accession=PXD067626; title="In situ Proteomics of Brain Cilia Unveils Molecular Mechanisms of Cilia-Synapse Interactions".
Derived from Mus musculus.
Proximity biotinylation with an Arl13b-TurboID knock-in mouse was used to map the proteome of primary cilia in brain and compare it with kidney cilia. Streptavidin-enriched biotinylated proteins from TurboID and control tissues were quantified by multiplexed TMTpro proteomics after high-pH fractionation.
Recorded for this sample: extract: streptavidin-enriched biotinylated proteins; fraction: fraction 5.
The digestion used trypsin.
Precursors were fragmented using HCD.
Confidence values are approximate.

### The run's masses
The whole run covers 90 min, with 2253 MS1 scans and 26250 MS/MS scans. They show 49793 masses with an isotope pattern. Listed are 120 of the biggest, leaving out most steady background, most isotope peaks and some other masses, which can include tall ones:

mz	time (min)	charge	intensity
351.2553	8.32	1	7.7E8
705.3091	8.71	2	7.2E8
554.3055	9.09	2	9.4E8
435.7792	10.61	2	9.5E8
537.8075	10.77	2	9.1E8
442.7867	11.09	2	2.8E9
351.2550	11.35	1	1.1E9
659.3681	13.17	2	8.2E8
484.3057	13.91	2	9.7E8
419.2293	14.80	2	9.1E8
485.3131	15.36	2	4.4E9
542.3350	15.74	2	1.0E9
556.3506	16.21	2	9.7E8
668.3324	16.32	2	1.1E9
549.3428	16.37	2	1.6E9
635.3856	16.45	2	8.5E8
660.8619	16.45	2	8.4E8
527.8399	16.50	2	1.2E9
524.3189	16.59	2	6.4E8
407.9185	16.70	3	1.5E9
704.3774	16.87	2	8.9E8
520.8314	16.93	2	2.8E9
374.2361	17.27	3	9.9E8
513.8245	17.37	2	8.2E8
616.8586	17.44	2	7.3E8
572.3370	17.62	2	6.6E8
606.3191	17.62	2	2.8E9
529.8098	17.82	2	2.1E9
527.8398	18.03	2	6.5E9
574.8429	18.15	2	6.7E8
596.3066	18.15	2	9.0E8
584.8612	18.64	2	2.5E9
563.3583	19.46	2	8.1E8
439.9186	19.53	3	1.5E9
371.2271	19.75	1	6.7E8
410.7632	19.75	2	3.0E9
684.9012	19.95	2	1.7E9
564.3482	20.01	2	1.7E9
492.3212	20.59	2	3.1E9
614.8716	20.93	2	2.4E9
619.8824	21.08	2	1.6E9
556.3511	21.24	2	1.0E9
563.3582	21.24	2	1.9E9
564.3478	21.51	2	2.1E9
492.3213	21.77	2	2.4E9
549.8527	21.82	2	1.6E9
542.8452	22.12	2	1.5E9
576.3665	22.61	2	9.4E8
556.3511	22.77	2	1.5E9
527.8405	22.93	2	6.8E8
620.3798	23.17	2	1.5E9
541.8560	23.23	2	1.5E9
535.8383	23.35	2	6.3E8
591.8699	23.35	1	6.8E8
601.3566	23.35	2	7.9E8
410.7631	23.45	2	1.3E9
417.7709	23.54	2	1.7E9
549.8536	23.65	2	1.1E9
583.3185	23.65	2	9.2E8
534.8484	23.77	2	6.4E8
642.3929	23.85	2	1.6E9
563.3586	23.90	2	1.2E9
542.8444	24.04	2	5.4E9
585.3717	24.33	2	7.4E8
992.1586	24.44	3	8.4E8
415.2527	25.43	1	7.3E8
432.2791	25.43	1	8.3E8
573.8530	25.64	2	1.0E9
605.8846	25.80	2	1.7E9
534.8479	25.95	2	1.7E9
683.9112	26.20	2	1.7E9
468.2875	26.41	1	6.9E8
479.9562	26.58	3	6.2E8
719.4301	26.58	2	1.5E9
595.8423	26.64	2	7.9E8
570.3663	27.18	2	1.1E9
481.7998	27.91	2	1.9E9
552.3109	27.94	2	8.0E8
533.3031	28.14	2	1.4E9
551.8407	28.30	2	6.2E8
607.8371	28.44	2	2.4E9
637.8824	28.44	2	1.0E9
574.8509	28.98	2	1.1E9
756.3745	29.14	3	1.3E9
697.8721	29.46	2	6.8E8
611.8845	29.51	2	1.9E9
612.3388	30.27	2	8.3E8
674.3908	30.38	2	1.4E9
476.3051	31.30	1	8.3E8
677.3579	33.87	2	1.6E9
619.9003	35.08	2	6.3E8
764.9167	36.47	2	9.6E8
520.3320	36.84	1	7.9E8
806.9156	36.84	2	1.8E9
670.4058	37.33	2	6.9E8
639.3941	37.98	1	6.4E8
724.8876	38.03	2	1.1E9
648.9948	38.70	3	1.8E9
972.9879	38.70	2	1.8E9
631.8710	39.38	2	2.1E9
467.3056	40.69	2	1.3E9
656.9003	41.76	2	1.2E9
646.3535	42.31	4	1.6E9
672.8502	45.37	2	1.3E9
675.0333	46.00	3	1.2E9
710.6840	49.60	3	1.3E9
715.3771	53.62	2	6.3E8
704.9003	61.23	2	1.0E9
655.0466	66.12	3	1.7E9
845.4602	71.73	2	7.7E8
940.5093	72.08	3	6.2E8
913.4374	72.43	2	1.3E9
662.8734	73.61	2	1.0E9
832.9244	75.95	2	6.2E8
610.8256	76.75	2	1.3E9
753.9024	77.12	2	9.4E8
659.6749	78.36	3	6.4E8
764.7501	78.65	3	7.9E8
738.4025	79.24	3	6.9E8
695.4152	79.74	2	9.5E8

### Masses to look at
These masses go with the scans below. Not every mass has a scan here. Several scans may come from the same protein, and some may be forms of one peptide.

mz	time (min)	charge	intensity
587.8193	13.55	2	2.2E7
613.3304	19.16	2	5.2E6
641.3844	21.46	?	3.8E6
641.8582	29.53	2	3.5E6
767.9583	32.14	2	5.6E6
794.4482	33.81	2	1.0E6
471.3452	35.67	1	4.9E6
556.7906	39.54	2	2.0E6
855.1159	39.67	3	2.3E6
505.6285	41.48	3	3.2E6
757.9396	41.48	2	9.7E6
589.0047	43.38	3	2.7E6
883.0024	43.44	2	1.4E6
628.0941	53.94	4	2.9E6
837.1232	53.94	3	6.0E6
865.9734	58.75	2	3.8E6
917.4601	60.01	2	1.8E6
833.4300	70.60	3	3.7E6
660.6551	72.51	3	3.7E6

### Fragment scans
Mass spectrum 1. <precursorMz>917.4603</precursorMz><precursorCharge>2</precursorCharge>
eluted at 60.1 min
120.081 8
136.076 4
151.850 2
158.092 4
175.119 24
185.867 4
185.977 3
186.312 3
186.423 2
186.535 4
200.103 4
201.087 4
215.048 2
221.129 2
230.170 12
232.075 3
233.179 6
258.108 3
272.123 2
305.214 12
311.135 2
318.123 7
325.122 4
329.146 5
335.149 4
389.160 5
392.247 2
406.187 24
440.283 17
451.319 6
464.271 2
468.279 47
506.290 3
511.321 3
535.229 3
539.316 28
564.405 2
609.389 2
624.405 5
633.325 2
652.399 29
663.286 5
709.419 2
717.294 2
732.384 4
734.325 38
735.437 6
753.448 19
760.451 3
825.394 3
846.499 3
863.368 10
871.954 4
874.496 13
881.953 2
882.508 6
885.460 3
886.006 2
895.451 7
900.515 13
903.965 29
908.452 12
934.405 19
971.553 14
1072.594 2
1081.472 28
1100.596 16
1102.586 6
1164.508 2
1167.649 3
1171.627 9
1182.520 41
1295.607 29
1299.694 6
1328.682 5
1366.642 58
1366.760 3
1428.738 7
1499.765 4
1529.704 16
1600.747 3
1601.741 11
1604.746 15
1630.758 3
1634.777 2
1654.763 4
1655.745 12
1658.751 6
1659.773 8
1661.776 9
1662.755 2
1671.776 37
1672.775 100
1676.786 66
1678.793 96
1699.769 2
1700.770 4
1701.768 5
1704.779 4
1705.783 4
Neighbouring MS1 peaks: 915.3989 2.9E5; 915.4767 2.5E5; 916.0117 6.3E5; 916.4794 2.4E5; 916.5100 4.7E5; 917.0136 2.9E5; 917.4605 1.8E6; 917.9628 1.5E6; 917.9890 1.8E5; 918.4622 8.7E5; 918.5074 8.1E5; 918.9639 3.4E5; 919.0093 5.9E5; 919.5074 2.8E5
Putative peptide: (tmtpro)-YALTFAEAQEAC(cam)R (high, 99%)
Protein: Neurocan core protein (Ncan, P55066)
Explained peaks:
- 120.081: F immonium
- 136.076: Y immonium
- 158.092: y1-NH3+
- 175.119: y1+
- 200.103: int(AQ)
- 201.087: int(AE)
- 232.075: int(AC(cam))
- 258.108: int(QE)
- 272.123: int(AEA)
- 305.214: intact tag
- 311.135: int(EAQ-H2O)
- 318.123: y2-NH3+
- 329.146: int(EAQ)
- 335.149: y2+
- 389.160: y3-NH3+
- 406.187: y3+
- 440.283: a1+
- 468.279: b1+
- 511.321: a2+
- 535.229: y4+
- 539.316: b2+
- 624.405: a3+
- 652.399: b3+
- 663.286: y5+
- 717.294: y6-NH3+
- 734.325: y6+
- 735.437: b4-H2O+
- 753.448: b4+
- 863.368: y7+
- 882.508: b5-H2O+
- 900.515: b5+
- 908.452: parent-H2O++
- 934.405: y8+
- 971.553: b6+
- 1072.594: a7+
- 1081.472: y9+
- 1100.596: b7+
- 1164.508: y10-H2O+
- 1171.627: b8+
- 1182.520: y10+
- 1295.607: y11+
- 1299.694: b9+
- 1366.642: y12+
- 1428.738: b10+
- 1499.765: b11+

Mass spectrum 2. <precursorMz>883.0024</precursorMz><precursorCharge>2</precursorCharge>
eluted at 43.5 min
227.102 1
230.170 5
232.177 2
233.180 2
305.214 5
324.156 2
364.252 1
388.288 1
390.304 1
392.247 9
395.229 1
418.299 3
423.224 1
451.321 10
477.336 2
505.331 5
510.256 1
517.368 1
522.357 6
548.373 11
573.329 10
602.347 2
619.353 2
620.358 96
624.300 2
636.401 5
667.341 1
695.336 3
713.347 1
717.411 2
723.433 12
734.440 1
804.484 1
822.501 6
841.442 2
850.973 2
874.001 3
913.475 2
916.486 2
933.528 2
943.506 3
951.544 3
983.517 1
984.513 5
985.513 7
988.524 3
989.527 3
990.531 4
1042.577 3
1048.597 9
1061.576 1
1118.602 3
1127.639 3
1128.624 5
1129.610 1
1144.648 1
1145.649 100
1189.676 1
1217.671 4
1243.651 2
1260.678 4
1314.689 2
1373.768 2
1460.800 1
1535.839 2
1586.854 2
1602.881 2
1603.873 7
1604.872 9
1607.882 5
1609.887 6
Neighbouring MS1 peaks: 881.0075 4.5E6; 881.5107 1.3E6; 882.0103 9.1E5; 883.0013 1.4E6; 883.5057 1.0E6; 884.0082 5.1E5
Putative peptide: (tmtpro)-SLDPPEVSNAK(tmtpro) (high, 99%)
Protein: A-type potassium channel modulatory protein DPP6 (Dpp6, Q9Z218)
Explained peaks:
- 227.102: int(PE)
- 305.214: intact tag
- 324.156: int(PPE)
- 364.252: a1+
- 392.247: b1+
- 423.224: int(LDPP)
- 451.321: y1+
- 477.336: a2+
- 505.331: b2+
- 510.256: int(PPEVS)
- 522.357: y2+
- 573.329: y8++
- 602.347: b3-H2O+
- 620.358: b3+
- 624.300: int(PPEVSN)
- 636.401: y3+
- 717.411: b4+
- 723.433: y4+
- 804.484: y5-H2O+
- 822.501: y5+
- 874.001: parent-H2O++
- 933.528: y6-H2O+
- 943.506: b6+
- 951.544: y6+
- 1042.577: b7+
- 1048.597: y7+
- 1127.639: y8-H2O+
- 1128.624: y8-NH3+
- 1129.610: b8+
- 1145.649: y8+
- 1243.651: b9+
- 1260.678: y9+
- 1314.689: b10+
- 1373.768: y10+

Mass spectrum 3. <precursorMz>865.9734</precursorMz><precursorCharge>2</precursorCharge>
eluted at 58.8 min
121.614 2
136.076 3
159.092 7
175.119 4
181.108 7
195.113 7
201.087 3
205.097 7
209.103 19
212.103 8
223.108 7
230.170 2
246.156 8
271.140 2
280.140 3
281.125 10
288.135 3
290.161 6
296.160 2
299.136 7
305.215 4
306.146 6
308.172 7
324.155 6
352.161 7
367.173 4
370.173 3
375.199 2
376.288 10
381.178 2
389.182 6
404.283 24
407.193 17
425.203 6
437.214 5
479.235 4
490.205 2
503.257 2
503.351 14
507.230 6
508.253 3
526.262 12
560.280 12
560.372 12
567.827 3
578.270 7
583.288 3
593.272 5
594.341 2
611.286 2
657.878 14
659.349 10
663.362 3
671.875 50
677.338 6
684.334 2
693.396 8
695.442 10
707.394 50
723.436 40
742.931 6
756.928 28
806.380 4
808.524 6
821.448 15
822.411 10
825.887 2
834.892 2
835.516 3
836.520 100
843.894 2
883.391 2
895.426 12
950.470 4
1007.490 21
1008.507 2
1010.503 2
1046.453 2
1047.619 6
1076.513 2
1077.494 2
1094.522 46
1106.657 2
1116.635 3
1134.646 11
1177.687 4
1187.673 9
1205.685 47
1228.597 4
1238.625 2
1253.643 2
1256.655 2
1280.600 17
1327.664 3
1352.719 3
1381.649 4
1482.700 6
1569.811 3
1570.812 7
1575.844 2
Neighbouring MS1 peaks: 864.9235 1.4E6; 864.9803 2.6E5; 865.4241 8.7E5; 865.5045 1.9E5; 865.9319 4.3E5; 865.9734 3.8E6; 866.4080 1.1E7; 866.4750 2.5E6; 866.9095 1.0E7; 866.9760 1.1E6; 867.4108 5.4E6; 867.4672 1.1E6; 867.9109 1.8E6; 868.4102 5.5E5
Putative peptide: (tmtpro)-VVGYLPNSAHAVEA (high, 99%)
Protein: Acetoacetyl-CoA synthetase (Aacs, Q9D2R0)
Explained peaks:
- 136.076: Y immonium
- 181.108: int(AH-CO)
- 201.087: y2-H2O+
- 209.103: int(AH)
- 212.103: int(PN)
- 280.140: int(AHA)
- 281.125: int(PNS-H2O)
- 299.136: int(PNS)
- 305.215: intact tag
- 308.172: int(HAV)
- 367.173: int(SAHA)
- 370.173: int(PNSA)
- 376.288: a1+
- 404.283: b1+
- 437.214: int(HAVE)
- 503.351: b2+
- 507.230: int(PNSAH)
- 508.253: y5-H2O+
- 526.262: y5+
- 560.372: b3+
- 578.270: int(PNSAHA)
- 663.362: b10-NH3++
- 671.875: b10++
- 684.334: y7+
- 695.442: a4+
- 707.394: b11++
- 723.436: b4+
- 756.928: b12++
- 808.524: a5+
- 821.448: b13++
- 836.520: b5+
- 895.426: y9+
- 1008.507: y10+
- 1047.619: b7+
- 1106.657: a8+
- 1116.635: b8-H2O+
- 1134.646: b8+
- 1177.687: a9+
- 1187.673: b9-H2O+
- 1205.685: b9+
- 1228.597: y12+
- 1327.664: y13+

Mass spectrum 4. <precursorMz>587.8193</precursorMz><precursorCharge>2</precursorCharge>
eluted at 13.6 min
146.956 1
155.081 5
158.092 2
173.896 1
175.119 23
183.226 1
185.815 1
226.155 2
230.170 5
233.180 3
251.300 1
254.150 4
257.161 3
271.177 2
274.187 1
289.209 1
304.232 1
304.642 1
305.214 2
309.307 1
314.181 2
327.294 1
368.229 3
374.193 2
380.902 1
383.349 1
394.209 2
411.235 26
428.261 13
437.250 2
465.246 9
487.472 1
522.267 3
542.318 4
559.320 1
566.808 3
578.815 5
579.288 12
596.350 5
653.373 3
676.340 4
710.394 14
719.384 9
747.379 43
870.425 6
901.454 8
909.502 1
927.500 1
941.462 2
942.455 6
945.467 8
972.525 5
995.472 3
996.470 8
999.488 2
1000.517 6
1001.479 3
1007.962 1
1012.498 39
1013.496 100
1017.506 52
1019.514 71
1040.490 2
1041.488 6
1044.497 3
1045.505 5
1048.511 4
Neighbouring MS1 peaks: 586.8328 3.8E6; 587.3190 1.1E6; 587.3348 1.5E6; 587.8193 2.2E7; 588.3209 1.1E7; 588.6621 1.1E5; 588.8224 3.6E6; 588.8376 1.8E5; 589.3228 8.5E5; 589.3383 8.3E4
Putative peptide: (tmtpro)-C(cam)GGPAPGVR (high, 99%)
Protein: Neurocan core protein (Ncan, P55066)
Explained peaks:
- 158.092: y1-NH3+
- 175.119: y1+
- 254.150: int(PGV)
- 257.161: y2-NH3+
- 274.187: y2+
- 305.214: intact tag
- 314.181: y3-NH3+
- 411.235: y4-NH3+
- 428.261: y4+
- 437.250: a1+
- 465.246: b1+
- 522.267: b2+
- 578.815: parent-H2O++
- 579.288: b3+
- 596.350: y6+
- 653.373: y7+
- 676.340: b4+
- 710.394: y8+
- 719.384: a5+
- 747.379: b5+
- 901.454: b7+
- 972.525: a8+
- 1000.517: b8+

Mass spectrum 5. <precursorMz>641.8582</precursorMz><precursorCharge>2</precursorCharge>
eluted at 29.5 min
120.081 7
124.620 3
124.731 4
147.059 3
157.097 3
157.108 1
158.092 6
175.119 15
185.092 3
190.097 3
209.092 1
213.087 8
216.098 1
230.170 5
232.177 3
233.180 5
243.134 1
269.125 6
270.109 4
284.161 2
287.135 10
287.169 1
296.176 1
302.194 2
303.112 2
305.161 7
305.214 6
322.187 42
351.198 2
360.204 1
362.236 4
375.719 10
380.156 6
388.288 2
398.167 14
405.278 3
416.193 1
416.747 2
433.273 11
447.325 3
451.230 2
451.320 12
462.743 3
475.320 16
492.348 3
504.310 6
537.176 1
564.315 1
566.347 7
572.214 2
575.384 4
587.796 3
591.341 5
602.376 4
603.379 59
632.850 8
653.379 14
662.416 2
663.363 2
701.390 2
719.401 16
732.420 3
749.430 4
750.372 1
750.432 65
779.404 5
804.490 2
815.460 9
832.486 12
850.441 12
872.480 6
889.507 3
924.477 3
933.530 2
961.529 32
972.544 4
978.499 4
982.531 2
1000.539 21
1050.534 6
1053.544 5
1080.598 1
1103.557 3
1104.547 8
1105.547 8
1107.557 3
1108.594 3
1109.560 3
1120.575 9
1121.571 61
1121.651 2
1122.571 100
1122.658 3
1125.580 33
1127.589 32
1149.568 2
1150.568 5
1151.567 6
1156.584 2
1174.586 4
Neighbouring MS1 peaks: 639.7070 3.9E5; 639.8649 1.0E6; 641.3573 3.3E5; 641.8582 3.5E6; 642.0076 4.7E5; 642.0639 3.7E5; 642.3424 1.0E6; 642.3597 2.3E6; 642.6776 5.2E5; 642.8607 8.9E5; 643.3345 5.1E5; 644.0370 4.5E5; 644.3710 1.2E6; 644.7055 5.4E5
Putative peptide: (tmtpro)-QASQLEFR (high, 99%)
Protein: SEC14 domain and spectrin repeat-containing protein 1 (Sestd1, Q80UK0)
Explained peaks:
- 120.081: F immonium
- 157.108: y1-H2O+
- 158.092: y1-NH3+
- 175.119: y1+
- 269.125: int(ASQ-H2O)
- 287.135: int(ASQ)
- 305.161: y2-NH3+
- 305.214: intact tag
- 322.187: y2+
- 405.278: a1+
- 433.273: b1+
- 451.230: y3+
- 504.310: b2+
- 564.315: y4+
- 591.341: b3+
- 632.850: parent-H2O++
- 701.390: b4-H2O+
- 719.401: b4+
- 779.404: y6+
- 804.490: a5+
- 815.460: b5-NH3+
- 832.486: b5+
- 850.441: y7+
- 933.530: a6+
- 961.529: b6+
- 1080.598: a7+
- 1108.594: b7+

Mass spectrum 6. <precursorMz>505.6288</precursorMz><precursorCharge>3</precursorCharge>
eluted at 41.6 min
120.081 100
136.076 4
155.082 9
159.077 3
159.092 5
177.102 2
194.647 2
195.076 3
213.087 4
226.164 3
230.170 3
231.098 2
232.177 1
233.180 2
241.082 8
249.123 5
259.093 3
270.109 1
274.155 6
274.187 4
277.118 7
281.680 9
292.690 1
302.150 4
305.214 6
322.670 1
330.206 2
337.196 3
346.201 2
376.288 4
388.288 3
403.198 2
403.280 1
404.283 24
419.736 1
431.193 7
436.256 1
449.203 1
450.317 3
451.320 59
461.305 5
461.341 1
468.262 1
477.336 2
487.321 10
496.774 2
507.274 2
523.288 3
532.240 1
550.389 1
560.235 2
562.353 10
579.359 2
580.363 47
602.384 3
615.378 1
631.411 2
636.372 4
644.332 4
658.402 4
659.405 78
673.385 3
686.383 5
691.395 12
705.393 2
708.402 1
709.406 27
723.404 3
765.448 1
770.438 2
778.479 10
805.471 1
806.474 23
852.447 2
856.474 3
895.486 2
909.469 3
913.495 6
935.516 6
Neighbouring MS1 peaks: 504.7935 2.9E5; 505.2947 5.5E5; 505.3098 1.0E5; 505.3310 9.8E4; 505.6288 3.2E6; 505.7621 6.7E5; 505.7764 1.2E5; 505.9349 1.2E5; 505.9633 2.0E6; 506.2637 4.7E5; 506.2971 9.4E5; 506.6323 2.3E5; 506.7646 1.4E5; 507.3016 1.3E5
Putative peptide: (tmtpro)-VTPGFEEK(tmtpro) (high, 99%)
Protein: Malonate--CoA ligase ACSF3, mitochondrial (Acsf3, Q3URE1)
Explained peaks:
- 120.081: F immonium
- 155.082: int(PG)
- 226.164: y1++
- 231.098: int(EE-CO)
- 241.082: int(EE-H2O)
- 249.123: int(FE-CO)
- 259.093: int(EE)
- 277.118: int(FE)
- 281.680: y2-H2O++
- 302.150: int(PGF)
- 305.214: intact tag
- 346.201: y3-H2O++
- 376.288: a1+
- 403.198: int(TPGF)
- 404.283: b1+
- 419.736: y4-H2O++
- 431.193: int(PGFE)
- 451.320: y1+
- 477.336: a2+
- 487.321: b2-H2O+
- 496.774: y6-H2O++
- 560.235: int(PGFEE)
- 562.353: y2-H2O+
- 580.363: y2+
- 602.384: b3+
- 631.411: a4+
- 659.405: b4+
- 691.395: y3-H2O+
- 709.406: y3+
- 778.479: a5+
- 806.474: b5+
- 856.474: y4+
- 895.486: y5-H2O+
- 913.495: y5+
- 935.516: b6+

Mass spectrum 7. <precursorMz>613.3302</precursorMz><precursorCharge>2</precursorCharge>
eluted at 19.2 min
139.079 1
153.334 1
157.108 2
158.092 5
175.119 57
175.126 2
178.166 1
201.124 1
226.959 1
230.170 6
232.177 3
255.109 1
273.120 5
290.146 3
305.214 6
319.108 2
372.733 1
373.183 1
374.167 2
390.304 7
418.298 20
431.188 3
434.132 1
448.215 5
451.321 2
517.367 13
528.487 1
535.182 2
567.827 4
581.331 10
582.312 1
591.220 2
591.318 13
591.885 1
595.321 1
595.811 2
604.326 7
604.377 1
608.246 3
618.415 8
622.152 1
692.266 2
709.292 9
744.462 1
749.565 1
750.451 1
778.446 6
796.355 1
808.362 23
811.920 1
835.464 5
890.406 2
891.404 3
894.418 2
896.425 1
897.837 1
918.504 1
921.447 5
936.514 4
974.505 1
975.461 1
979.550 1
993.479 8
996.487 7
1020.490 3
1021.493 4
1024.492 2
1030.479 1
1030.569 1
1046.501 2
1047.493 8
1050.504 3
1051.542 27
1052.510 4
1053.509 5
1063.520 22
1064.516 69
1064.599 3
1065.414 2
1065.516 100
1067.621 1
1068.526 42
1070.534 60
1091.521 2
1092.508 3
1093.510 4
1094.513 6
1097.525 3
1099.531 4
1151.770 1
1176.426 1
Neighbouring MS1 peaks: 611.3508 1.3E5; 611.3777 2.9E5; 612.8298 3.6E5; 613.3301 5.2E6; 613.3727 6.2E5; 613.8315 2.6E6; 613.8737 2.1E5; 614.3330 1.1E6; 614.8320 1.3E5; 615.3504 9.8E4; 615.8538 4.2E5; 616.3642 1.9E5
Putative peptide: (tmtpro)-IVTC(cam)GTDR (high, 99%)
Protein: Actin-related protein 2/3 complex subunit 1B (Arpc1b, Q9WV32)
Explained peaks:
- 157.108: y1-H2O+
- 158.092: y1-NH3+
- 175.119: y1+
- 273.120: y2-NH3+
- 290.146: y2+
- 305.214: intact tag
- 319.108: int(TC(cam)G)
- 373.183: y3-H2O+
- 374.167: y3-NH3+
- 390.304: a1+
- 418.298: b1+
- 431.188: y4-NH3+
- 434.132: int(C(cam)GTD)
- 448.215: y4+
- 517.367: b2+
- 591.220: y5-NH3+
- 604.326: parent-H2O++
- 608.246: y5+
- 618.415: b3+
- 692.266: y6-NH3+
- 709.292: y6+
- 750.451: a4+
- 778.446: b4+
- 808.362: y7+
- 835.464: b5+
- 918.504: b6-H2O+
- 936.514: b6+
- 1051.542: b7+

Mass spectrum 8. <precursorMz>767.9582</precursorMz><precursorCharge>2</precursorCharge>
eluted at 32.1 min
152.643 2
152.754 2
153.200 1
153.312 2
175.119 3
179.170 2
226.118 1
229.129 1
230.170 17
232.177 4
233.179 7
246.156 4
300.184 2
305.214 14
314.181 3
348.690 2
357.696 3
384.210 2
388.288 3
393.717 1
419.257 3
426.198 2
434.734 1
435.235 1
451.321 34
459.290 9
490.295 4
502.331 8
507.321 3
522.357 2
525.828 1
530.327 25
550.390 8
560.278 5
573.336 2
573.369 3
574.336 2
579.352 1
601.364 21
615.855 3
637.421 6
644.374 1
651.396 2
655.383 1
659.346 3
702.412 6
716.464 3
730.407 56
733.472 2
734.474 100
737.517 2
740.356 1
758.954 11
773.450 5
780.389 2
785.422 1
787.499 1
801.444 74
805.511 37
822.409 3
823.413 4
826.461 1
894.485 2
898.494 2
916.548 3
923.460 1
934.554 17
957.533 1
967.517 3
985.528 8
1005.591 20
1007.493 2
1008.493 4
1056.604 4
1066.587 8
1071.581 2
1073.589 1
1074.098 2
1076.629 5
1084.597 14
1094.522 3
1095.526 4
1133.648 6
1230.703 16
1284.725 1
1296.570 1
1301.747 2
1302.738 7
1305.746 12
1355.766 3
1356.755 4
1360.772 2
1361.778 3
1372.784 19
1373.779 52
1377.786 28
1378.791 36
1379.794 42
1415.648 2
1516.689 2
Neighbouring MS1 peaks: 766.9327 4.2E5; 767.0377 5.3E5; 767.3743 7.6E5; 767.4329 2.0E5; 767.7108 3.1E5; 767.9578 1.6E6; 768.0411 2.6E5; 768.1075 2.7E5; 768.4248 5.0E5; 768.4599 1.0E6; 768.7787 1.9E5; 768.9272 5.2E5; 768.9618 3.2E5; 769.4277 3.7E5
Putative peptide: (tmtpro)-PGAAEAPSVK(tmtpro) (high, 99%)
Protein: Neurocan core protein (Ncan, P55066)
Explained peaks:
- 305.214: intact tag
- 451.321: y1+
- 459.290: b2+
- 502.331: a3+
- 530.327: b3+
- 550.390: y2+
- 573.369: a4+
- 601.364: b4+
- 637.421: y3+
- 702.412: a5+
- 716.464: y4-H2O+
- 730.407: b5+
- 734.474: y4+
- 758.954: parent-H2O++
- 773.450: a6+
- 787.499: y5-H2O+
- 801.444: b6+
- 805.511: y5+
- 898.494: b7+
- 916.548: y6-H2O+
- 934.554: y6+
- 957.533: a8+
- 967.517: b8-H2O+
- 985.528: b8+
- 1005.591: y7+
- 1056.604: a9+
- 1066.587: b9-H2O+
- 1076.629: y8+
- 1084.597: b9+
- 1133.648: y9+

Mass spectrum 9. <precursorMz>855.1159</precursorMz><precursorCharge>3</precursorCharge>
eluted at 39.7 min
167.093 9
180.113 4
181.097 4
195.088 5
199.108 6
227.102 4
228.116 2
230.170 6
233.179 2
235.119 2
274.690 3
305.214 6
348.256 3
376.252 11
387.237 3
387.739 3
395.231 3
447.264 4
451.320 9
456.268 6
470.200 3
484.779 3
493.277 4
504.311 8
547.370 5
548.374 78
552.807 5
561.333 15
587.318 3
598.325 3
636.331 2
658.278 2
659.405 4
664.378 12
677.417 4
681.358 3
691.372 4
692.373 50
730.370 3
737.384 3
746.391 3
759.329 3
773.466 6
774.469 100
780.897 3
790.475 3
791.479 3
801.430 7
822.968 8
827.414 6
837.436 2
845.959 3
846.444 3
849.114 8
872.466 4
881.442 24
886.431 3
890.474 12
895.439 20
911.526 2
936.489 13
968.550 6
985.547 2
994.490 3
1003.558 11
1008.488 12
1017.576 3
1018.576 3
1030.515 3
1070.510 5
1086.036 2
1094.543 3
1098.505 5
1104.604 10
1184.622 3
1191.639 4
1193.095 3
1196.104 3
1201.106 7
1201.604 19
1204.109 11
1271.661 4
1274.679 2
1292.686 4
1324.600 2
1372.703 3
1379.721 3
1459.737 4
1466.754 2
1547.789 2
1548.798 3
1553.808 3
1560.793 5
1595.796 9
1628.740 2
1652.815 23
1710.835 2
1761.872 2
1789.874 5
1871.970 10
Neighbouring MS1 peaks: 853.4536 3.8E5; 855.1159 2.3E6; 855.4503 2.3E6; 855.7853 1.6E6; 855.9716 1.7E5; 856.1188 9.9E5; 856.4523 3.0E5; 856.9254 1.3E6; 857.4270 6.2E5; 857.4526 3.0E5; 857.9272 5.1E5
Putative peptide: (tmtpro)-AQGMPTLTSTSSEGHPEPK(tmtpro) (high, 99%)
Protein: Neurocan core protein (Ncan, P55066)
Explained peaks:
- 167.093: int(GH-CO)
- 181.097: int(PT-H2O)
- 195.088: int(GH)
- 199.108: int(PT)
- 227.102: int(PE)
- 235.119: int(HP)
- 274.690: y2++
- 305.214: intact tag
- 348.256: a1+
- 376.252: b1+
- 387.739: y4++
- 447.264: y5-H2O++
- 451.320: y1+
- 456.268: y5++
- 484.779: y6++
- 504.311: b2+
- 548.374: y2+
- 561.333: b3+
- 636.331: y9++
- 659.405: y3-H2O+
- 664.378: a4+
- 677.417: y3+
- 692.373: b4+
- 730.370: y11++
- 774.469: y4+
- 780.897: y12++
- 837.436: y13++
- 849.114: parent-H2O+++
- 872.466: b6-H2O+
- 886.431: b15-H2O++
- 890.474: b6+
- 895.439: b15++
- 911.526: y5+
- 936.489: y15++
- 968.550: y6+
- 985.547: b7-H2O+
- 1003.558: b7+
- 1008.488: b17++
- 1030.515: y17++
- 1086.036: y18-NH3++
- 1094.543: y18++
- 1104.604: b8+
- 1184.622: y8+
- 1191.639: b9+
- 1271.661: y9+
- 1274.679: b10-H2O+
- 1292.686: b10+
- 1372.703: y10+
- 1379.721: b11+
- 1459.737: y11+
- 1466.754: b12+
- 1560.793: y12+
- 1595.796: b13+
- 1652.815: b14+
- 1761.872: a15+
- 1789.874: b15+
- 1871.970: y15+

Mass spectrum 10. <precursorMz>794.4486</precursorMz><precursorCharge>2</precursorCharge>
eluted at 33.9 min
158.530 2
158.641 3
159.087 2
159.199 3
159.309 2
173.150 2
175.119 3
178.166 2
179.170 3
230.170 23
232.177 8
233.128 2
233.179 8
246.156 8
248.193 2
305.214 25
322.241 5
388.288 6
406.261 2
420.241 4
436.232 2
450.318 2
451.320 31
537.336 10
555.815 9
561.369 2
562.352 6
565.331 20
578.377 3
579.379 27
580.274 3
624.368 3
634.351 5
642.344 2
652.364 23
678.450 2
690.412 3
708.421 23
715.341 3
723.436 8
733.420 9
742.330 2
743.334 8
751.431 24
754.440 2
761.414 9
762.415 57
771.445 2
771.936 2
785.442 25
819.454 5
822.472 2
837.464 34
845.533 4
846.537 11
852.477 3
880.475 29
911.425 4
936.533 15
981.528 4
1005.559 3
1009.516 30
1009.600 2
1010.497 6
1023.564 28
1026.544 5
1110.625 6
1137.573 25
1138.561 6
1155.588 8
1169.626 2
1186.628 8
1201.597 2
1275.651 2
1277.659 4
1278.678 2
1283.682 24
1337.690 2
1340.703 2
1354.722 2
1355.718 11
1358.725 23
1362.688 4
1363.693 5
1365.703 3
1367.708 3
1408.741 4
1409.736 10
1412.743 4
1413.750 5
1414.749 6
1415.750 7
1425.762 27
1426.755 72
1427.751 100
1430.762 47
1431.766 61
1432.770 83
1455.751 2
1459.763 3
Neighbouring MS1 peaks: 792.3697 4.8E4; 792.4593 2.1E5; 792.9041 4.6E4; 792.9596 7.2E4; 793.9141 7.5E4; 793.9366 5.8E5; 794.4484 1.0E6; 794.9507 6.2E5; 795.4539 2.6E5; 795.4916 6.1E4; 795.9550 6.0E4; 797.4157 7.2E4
Putative peptide: (tmtpro)-PYSVEEQK(tmtpro) (high, 99%)
Protein: Sodium/potassium-transporting ATPase subunit beta-3 (Atp1b3, P97370)
Explained peaks:
- 305.214: intact tag
- 451.320: y1+
- 537.336: a2+
- 561.369: y2-H2O+
- 562.352: y2-NH3+
- 565.331: b2+
- 579.379: y2+
- 624.368: a3+
- 634.351: b3-H2O+
- 652.364: b3+
- 690.412: y3-H2O+
- 708.421: y3+
- 723.436: a4+
- 733.420: b4-H2O+
- 751.431: b4+
- 785.442: parent-H2O++
- 819.454: y4-H2O+
- 837.464: y4+
- 852.477: a5+
- 880.475: b5+
- 936.533: y5+
- 981.528: a6+
- 1005.559: y6-H2O+
- 1009.516: b6+
- 1023.564: y6+
- 1137.573: b7+
- 1186.628: y7+

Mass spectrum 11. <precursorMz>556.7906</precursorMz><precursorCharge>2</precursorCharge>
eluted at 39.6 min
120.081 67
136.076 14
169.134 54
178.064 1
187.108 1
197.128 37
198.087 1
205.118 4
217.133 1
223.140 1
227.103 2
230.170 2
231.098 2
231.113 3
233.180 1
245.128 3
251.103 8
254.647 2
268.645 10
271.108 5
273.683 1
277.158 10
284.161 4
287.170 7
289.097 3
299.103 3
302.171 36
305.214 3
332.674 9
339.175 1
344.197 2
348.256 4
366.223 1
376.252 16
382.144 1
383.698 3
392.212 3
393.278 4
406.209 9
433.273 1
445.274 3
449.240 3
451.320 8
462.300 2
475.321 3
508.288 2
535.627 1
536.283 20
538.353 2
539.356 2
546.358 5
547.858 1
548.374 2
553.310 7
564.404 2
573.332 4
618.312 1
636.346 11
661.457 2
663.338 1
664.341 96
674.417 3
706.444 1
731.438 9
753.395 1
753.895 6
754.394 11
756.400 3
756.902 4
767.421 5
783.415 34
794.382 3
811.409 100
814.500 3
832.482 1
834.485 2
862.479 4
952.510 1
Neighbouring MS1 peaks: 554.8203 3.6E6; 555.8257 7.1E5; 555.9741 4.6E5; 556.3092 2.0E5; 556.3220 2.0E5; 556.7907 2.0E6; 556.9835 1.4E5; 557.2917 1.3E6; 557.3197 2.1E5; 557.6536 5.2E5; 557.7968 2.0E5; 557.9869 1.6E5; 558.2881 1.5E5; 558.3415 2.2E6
Putative peptide: (tmtpro)-AC(cam)QFPVS (fairly high, 95%)
Protein: Sodium/potassium-transporting ATPase subunit beta-3 (Atp1b3, P97370)
Explained peaks:
- 120.081: F immonium
- 169.134: int(PV-CO)
- 187.108: y2-H2O+
- 197.128: int(PV)
- 205.118: y2+
- 217.133: int(FP-CO)
- 245.128: int(FP)
- 284.161: y3-H2O+
- 289.097: int(C(cam)Q)
- 302.171: y3+
- 305.214: intact tag
- 344.197: int(FPV)
- 348.256: a1+
- 376.252: b1+
- 449.240: y4+
- 508.288: a2+
- 536.283: b2+
- 636.346: a3+
- 664.341: b3+
- 783.415: a4+
- 794.382: b4-NH3+
- 811.409: b4+

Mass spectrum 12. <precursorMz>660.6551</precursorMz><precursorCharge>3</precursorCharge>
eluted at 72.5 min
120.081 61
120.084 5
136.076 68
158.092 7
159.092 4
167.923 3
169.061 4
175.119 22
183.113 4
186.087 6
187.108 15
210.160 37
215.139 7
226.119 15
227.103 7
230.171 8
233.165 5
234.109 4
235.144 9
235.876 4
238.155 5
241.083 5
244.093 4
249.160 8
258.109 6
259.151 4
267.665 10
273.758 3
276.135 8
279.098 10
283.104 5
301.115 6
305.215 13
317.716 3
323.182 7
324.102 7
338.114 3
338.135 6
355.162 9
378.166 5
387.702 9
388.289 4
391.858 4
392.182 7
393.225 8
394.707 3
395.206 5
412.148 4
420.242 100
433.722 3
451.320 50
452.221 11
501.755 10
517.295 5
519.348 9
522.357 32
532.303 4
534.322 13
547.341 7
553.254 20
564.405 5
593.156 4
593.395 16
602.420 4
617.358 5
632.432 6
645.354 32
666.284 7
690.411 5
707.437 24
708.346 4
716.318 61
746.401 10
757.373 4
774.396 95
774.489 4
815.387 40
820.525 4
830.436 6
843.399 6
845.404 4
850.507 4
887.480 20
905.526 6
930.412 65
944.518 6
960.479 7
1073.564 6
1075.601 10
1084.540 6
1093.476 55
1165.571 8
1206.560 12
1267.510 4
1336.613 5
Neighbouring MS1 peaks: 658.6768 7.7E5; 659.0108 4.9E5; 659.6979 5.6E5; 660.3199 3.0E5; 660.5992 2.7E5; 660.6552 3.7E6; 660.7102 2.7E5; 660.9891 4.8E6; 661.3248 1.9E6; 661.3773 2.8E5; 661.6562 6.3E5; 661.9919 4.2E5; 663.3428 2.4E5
Putative peptide: (tmtpro)-DPQELYDVYC(cam)FAR (high, 99%)
Protein: Neurocan core protein (Ncan, P55066)
Explained peaks:
- 120.081: F immonium
- 136.076: Y immonium
- 158.092: y1-NH3+
- 175.119: y1+
- 226.119: int(PQ)
- 258.109: int(QE)
- 279.098: int(YD)
- 305.215: intact tag
- 324.102: int(YC(cam))
- 355.162: int(PQE)
- 378.166: int(YDV)
- 392.182: int(LYD)
- 393.225: y3+
- 420.242: b1+
- 517.295: b2+
- 553.254: y4+
- 617.358: a3+
- 645.354: b3+
- 716.318: y5+
- 746.401: a4+
- 757.373: b4-NH3+
- 774.396: b4+
- 815.387: y6+
- 887.480: b5+
- 930.412: y7+
- 1093.476: y8+
- 1165.571: b7+
- 1206.560: y9+

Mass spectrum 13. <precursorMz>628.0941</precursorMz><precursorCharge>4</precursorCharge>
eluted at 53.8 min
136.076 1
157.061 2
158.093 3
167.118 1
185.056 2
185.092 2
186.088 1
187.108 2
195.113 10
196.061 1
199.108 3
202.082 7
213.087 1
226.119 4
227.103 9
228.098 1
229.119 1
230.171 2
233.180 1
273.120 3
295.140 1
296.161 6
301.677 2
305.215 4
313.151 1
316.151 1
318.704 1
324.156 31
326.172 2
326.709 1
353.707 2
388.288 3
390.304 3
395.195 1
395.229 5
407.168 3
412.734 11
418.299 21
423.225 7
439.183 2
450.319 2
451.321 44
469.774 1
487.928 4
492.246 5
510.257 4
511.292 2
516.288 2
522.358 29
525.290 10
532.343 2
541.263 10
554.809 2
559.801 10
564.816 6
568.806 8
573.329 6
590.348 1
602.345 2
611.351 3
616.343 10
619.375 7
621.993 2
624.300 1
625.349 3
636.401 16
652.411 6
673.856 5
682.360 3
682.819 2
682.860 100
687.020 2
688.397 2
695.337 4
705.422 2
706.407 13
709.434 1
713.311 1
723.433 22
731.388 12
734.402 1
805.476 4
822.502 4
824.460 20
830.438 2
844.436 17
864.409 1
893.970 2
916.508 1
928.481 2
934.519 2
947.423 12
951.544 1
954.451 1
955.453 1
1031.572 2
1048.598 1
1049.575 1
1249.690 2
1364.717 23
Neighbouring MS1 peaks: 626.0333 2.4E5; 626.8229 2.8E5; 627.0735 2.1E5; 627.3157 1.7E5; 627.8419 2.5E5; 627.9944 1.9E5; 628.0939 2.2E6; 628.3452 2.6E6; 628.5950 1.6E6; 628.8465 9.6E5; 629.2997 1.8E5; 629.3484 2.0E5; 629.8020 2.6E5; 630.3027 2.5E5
Relative to scan 2, the neutral mass is about 744.36 Da heavier. Shared peaks include scan 2's y1+, y2+, y3+, y4+, y5+, y6+, y7+ and y8++. Shifted by that mass: that scan's b2+ to 1249.690 (b9+ here), b3+ to 1364.717 (b10+ here).
Putative peptide: (tmtpro)-IPHGDPQSLDPPEVSNAK(tmtpro) (high, 99%)
Protein: A-type potassium channel modulatory protein DPP6 (Dpp6, Q9Z218)
Explained peaks:
- 158.093: int(NA-CO)
- 167.118: int(PP-CO)
- 185.092: int(DP-CO)
- 186.088: int(NA)
- 187.108: int(VS)
- 195.113: int(PP)
- 199.108: int(PE-CO)
- 202.082: int(SN)
- 213.087: int(DP)
- 226.119: int(PQ)
- 227.103: int(PE)
- 229.119: int(LD)
- 273.120: int(SNA)
- 295.140: int(PQS-H2O)
- 305.215: intact tag
- 313.151: int(PQS)
- 316.151: int(SLD)
- 318.704: y3++
- 324.156: int(PPE)
- 326.172: int(LDP)
- 326.709: b3++
- 353.707: y4-NH3++
- 390.304: a1+
- 407.168: int(PHGD)
- 412.734: b5++
- 418.299: b1+
- 423.225: int(LDPP)
- 439.183: int(DPPE)
- 451.321: y1+
- 510.257: int(PPEVS)
- 516.288: b7-H2O++
- 522.358: y2+
- 525.290: b7++
- 541.263: int(PQSLD)
- 559.801: b8-H2O++
- 564.816: y8-NH3++
- 568.806: b8++
- 573.329: y8++
- 616.343: b9-H2O++
- 619.375: y3-NH3+
- 624.300: int(PPEVSN)
- 625.349: b9++
- 636.401: y3+
- 652.411: b3+
- 673.856: b10-H2O++
- 682.860: b10++
- 705.422: y4-H2O+
- 706.407: y4-NH3+
- 709.434: b4+
- 723.433: y4+
- 731.388: b11++
- 805.476: y5-NH3+
- 822.502: y5+
- 824.460: b5+
- 844.436: b13++
- 893.970: b14++
- 928.481: b15-H2O++
- 934.519: y6-NH3+
- 951.544: y6+
- 1048.598: y7+
- 1049.575: b7+
- 1249.690: b9+
- 1364.717: b10+

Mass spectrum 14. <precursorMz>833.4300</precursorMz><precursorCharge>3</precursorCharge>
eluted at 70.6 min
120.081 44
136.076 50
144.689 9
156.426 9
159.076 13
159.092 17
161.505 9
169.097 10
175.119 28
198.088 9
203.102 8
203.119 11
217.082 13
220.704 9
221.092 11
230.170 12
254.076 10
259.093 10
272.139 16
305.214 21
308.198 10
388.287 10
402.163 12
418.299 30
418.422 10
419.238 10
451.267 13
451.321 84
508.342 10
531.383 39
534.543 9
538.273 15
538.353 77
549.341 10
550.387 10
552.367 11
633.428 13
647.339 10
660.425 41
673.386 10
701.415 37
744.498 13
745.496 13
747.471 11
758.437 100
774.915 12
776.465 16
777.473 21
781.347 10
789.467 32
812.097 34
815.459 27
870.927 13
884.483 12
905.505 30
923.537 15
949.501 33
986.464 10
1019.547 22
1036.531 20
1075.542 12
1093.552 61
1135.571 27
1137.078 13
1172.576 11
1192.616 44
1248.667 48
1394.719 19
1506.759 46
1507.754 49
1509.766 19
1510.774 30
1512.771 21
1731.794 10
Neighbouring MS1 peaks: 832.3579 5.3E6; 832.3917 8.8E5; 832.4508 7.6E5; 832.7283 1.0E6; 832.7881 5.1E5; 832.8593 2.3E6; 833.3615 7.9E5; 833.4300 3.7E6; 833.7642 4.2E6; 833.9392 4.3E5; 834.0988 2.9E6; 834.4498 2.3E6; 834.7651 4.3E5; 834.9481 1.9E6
Putative peptide: (tmtpro)-LLEEC(cam)SGVTDANFGYSK(tmtpro) (high, 99%)
Protein: Sodium/potassium-transporting ATPase subunit beta-3 (Atp1b3, P97370)
Explained peaks:
- 120.081: F immonium
- 136.076: Y immonium
- 217.082: int(TD)
- 221.092: int(GY)
- 259.093: int(EE)
- 305.214: intact tag
- 402.163: int(TDAN)
- 418.299: b1+
- 451.321: y1+
- 531.383: b2+
- 538.353: y2+
- 660.425: b3+
- 701.415: y3+
- 758.437: y4+
- 789.467: b4+
- 905.505: y5+
- 949.501: b5+
- 1019.547: y6+
- 1036.531: b6+
- 1075.542: b7-H2O+
- 1093.552: b7+
- 1192.616: b8+

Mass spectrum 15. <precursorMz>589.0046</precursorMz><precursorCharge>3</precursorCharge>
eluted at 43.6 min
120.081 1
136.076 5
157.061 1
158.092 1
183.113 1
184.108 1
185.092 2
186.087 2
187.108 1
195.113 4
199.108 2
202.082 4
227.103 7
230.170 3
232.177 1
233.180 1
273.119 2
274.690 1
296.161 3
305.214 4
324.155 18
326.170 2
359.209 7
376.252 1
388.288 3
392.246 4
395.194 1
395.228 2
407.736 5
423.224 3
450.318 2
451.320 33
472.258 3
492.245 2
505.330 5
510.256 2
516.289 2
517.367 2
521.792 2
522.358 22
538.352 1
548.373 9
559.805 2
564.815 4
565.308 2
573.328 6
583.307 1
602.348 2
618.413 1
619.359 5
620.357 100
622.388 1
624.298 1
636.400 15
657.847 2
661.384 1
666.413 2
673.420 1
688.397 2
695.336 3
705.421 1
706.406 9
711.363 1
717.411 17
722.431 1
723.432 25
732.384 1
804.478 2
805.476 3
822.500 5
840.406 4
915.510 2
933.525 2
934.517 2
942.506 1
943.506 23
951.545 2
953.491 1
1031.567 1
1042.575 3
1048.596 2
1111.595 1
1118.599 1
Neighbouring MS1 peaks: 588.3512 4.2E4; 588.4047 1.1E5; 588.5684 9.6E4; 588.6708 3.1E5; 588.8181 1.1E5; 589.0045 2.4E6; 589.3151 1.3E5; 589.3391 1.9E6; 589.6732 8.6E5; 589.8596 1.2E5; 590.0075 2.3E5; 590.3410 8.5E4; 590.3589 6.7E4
Same neutral mass as scan 2, at another charge and at about the same time. The peaks in common include scan 2's y1+, y2+, y3+, y4+, y5+, y6+, y7+ and y8++.
Putative peptide: (tmtpro)-SLDPPEVSNAK(tmtpro) (high, 99%)
Protein: A-type potassium channel modulatory protein DPP6 (Dpp6, Q9Z218)
Explained peaks:
- 158.092: int(NA-CO)
- 186.087: int(NA)
- 187.108: int(VS)
- 195.113: int(PP)
- 199.108: int(PE-CO)
- 202.082: int(SN)
- 227.103: int(PE)
- 273.119: int(SNA)
- 305.214: intact tag
- 324.155: int(PPE)
- 326.170: int(LDP)
- 392.246: b1+
- 423.224: int(LDPP)
- 451.320: y1+
- 505.330: b2+
- 510.256: int(PPEVS)
- 516.289: y7-NH3++
- 522.358: y2+
- 564.815: y8-NH3++
- 573.328: y8++
- 602.348: b3-H2O+
- 620.357: b3+
- 624.298: int(PPEVSN)
- 636.400: y3+
- 705.421: y4-H2O+
- 706.406: y4-NH3+
- 717.411: b4+
- 723.432: y4+
- 805.476: y5-NH3+
- 822.500: y5+
- 915.510: a6+
- 933.525: y6-H2O+
- 934.517: y6-NH3+
- 943.506: b6+
- 951.545: y6+
- 1031.567: y7-NH3+
- 1042.575: b7+
- 1048.596: y7+
- 1111.595: b8-H2O+

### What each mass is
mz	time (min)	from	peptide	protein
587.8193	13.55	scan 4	(tmtpro)-C(cam)GGPAPGVR	Ncan
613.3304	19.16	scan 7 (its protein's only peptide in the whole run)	(tmtpro)-IVTC(cam)GTDR	Arpc1b (rests on one peptide)
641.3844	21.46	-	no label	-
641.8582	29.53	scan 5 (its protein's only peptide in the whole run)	(tmtpro)-QASQLEFR	Sestd1 (rests on one peptide)
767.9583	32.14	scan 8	(tmtpro)-PGAAEAPSVK(tmtpro)	Ncan
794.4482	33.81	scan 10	(tmtpro)-PYSVEEQK(tmtpro)	Atp1b3
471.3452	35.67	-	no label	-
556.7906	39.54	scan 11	(tmtpro)-AC(cam)QFPVS	Atp1b3
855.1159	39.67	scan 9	(tmtpro)-AQGMPTLTSTSSEGHPEPK(tmtpro)	Ncan
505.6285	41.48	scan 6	(tmtpro)-VTPGFEEK(tmtpro)	Acsf3
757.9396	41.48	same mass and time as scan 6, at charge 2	(tmtpro)-VTPGFEEK(tmtpro)	Acsf3
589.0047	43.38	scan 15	(tmtpro)-SLDPPEVSNAK(tmtpro)	Dpp6
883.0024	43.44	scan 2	(tmtpro)-SLDPPEVSNAK(tmtpro)	Dpp6
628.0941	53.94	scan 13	(tmtpro)-IPHGDPQSLDPPEVSNAK(tmtpro)	Dpp6
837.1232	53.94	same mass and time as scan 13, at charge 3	(tmtpro)-IPHGDPQSLDPPEVSNAK(tmtpro)	Dpp6
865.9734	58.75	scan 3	(tmtpro)-VVGYLPNSAHAVEA	Aacs
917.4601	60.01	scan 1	(tmtpro)-YALTFAEAQEAC(cam)R	Ncan
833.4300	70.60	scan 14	(tmtpro)-LLEEC(cam)SGVTDANFGYSK(tmtpro)	Atp1b3
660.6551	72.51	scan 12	(tmtpro)-DPQELYDVYC(cam)FAR	Ncan

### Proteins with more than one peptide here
- Scans 1, 4, 8, 9 and 12: 5 peptides of Neurocan core protein (Ncan, P55066). These scans cover residues 170-182, 243-255, 324-332, 589-598 and 859-877 of its 1268 residues.
- Scans 2, 13 and 15: 2 peptides of A-type potassium channel modulatory protein DPP6 (Dpp6, Q9Z218). These scans cover residues 163-180 of its 804 residues.
- Scans 10, 11 and 14: 3 peptides of Sodium/potassium-transporting ATPase subunit beta-3 (Atp1b3, P97370). These scans cover residues 116-123 and 143-166 of its 278 residues.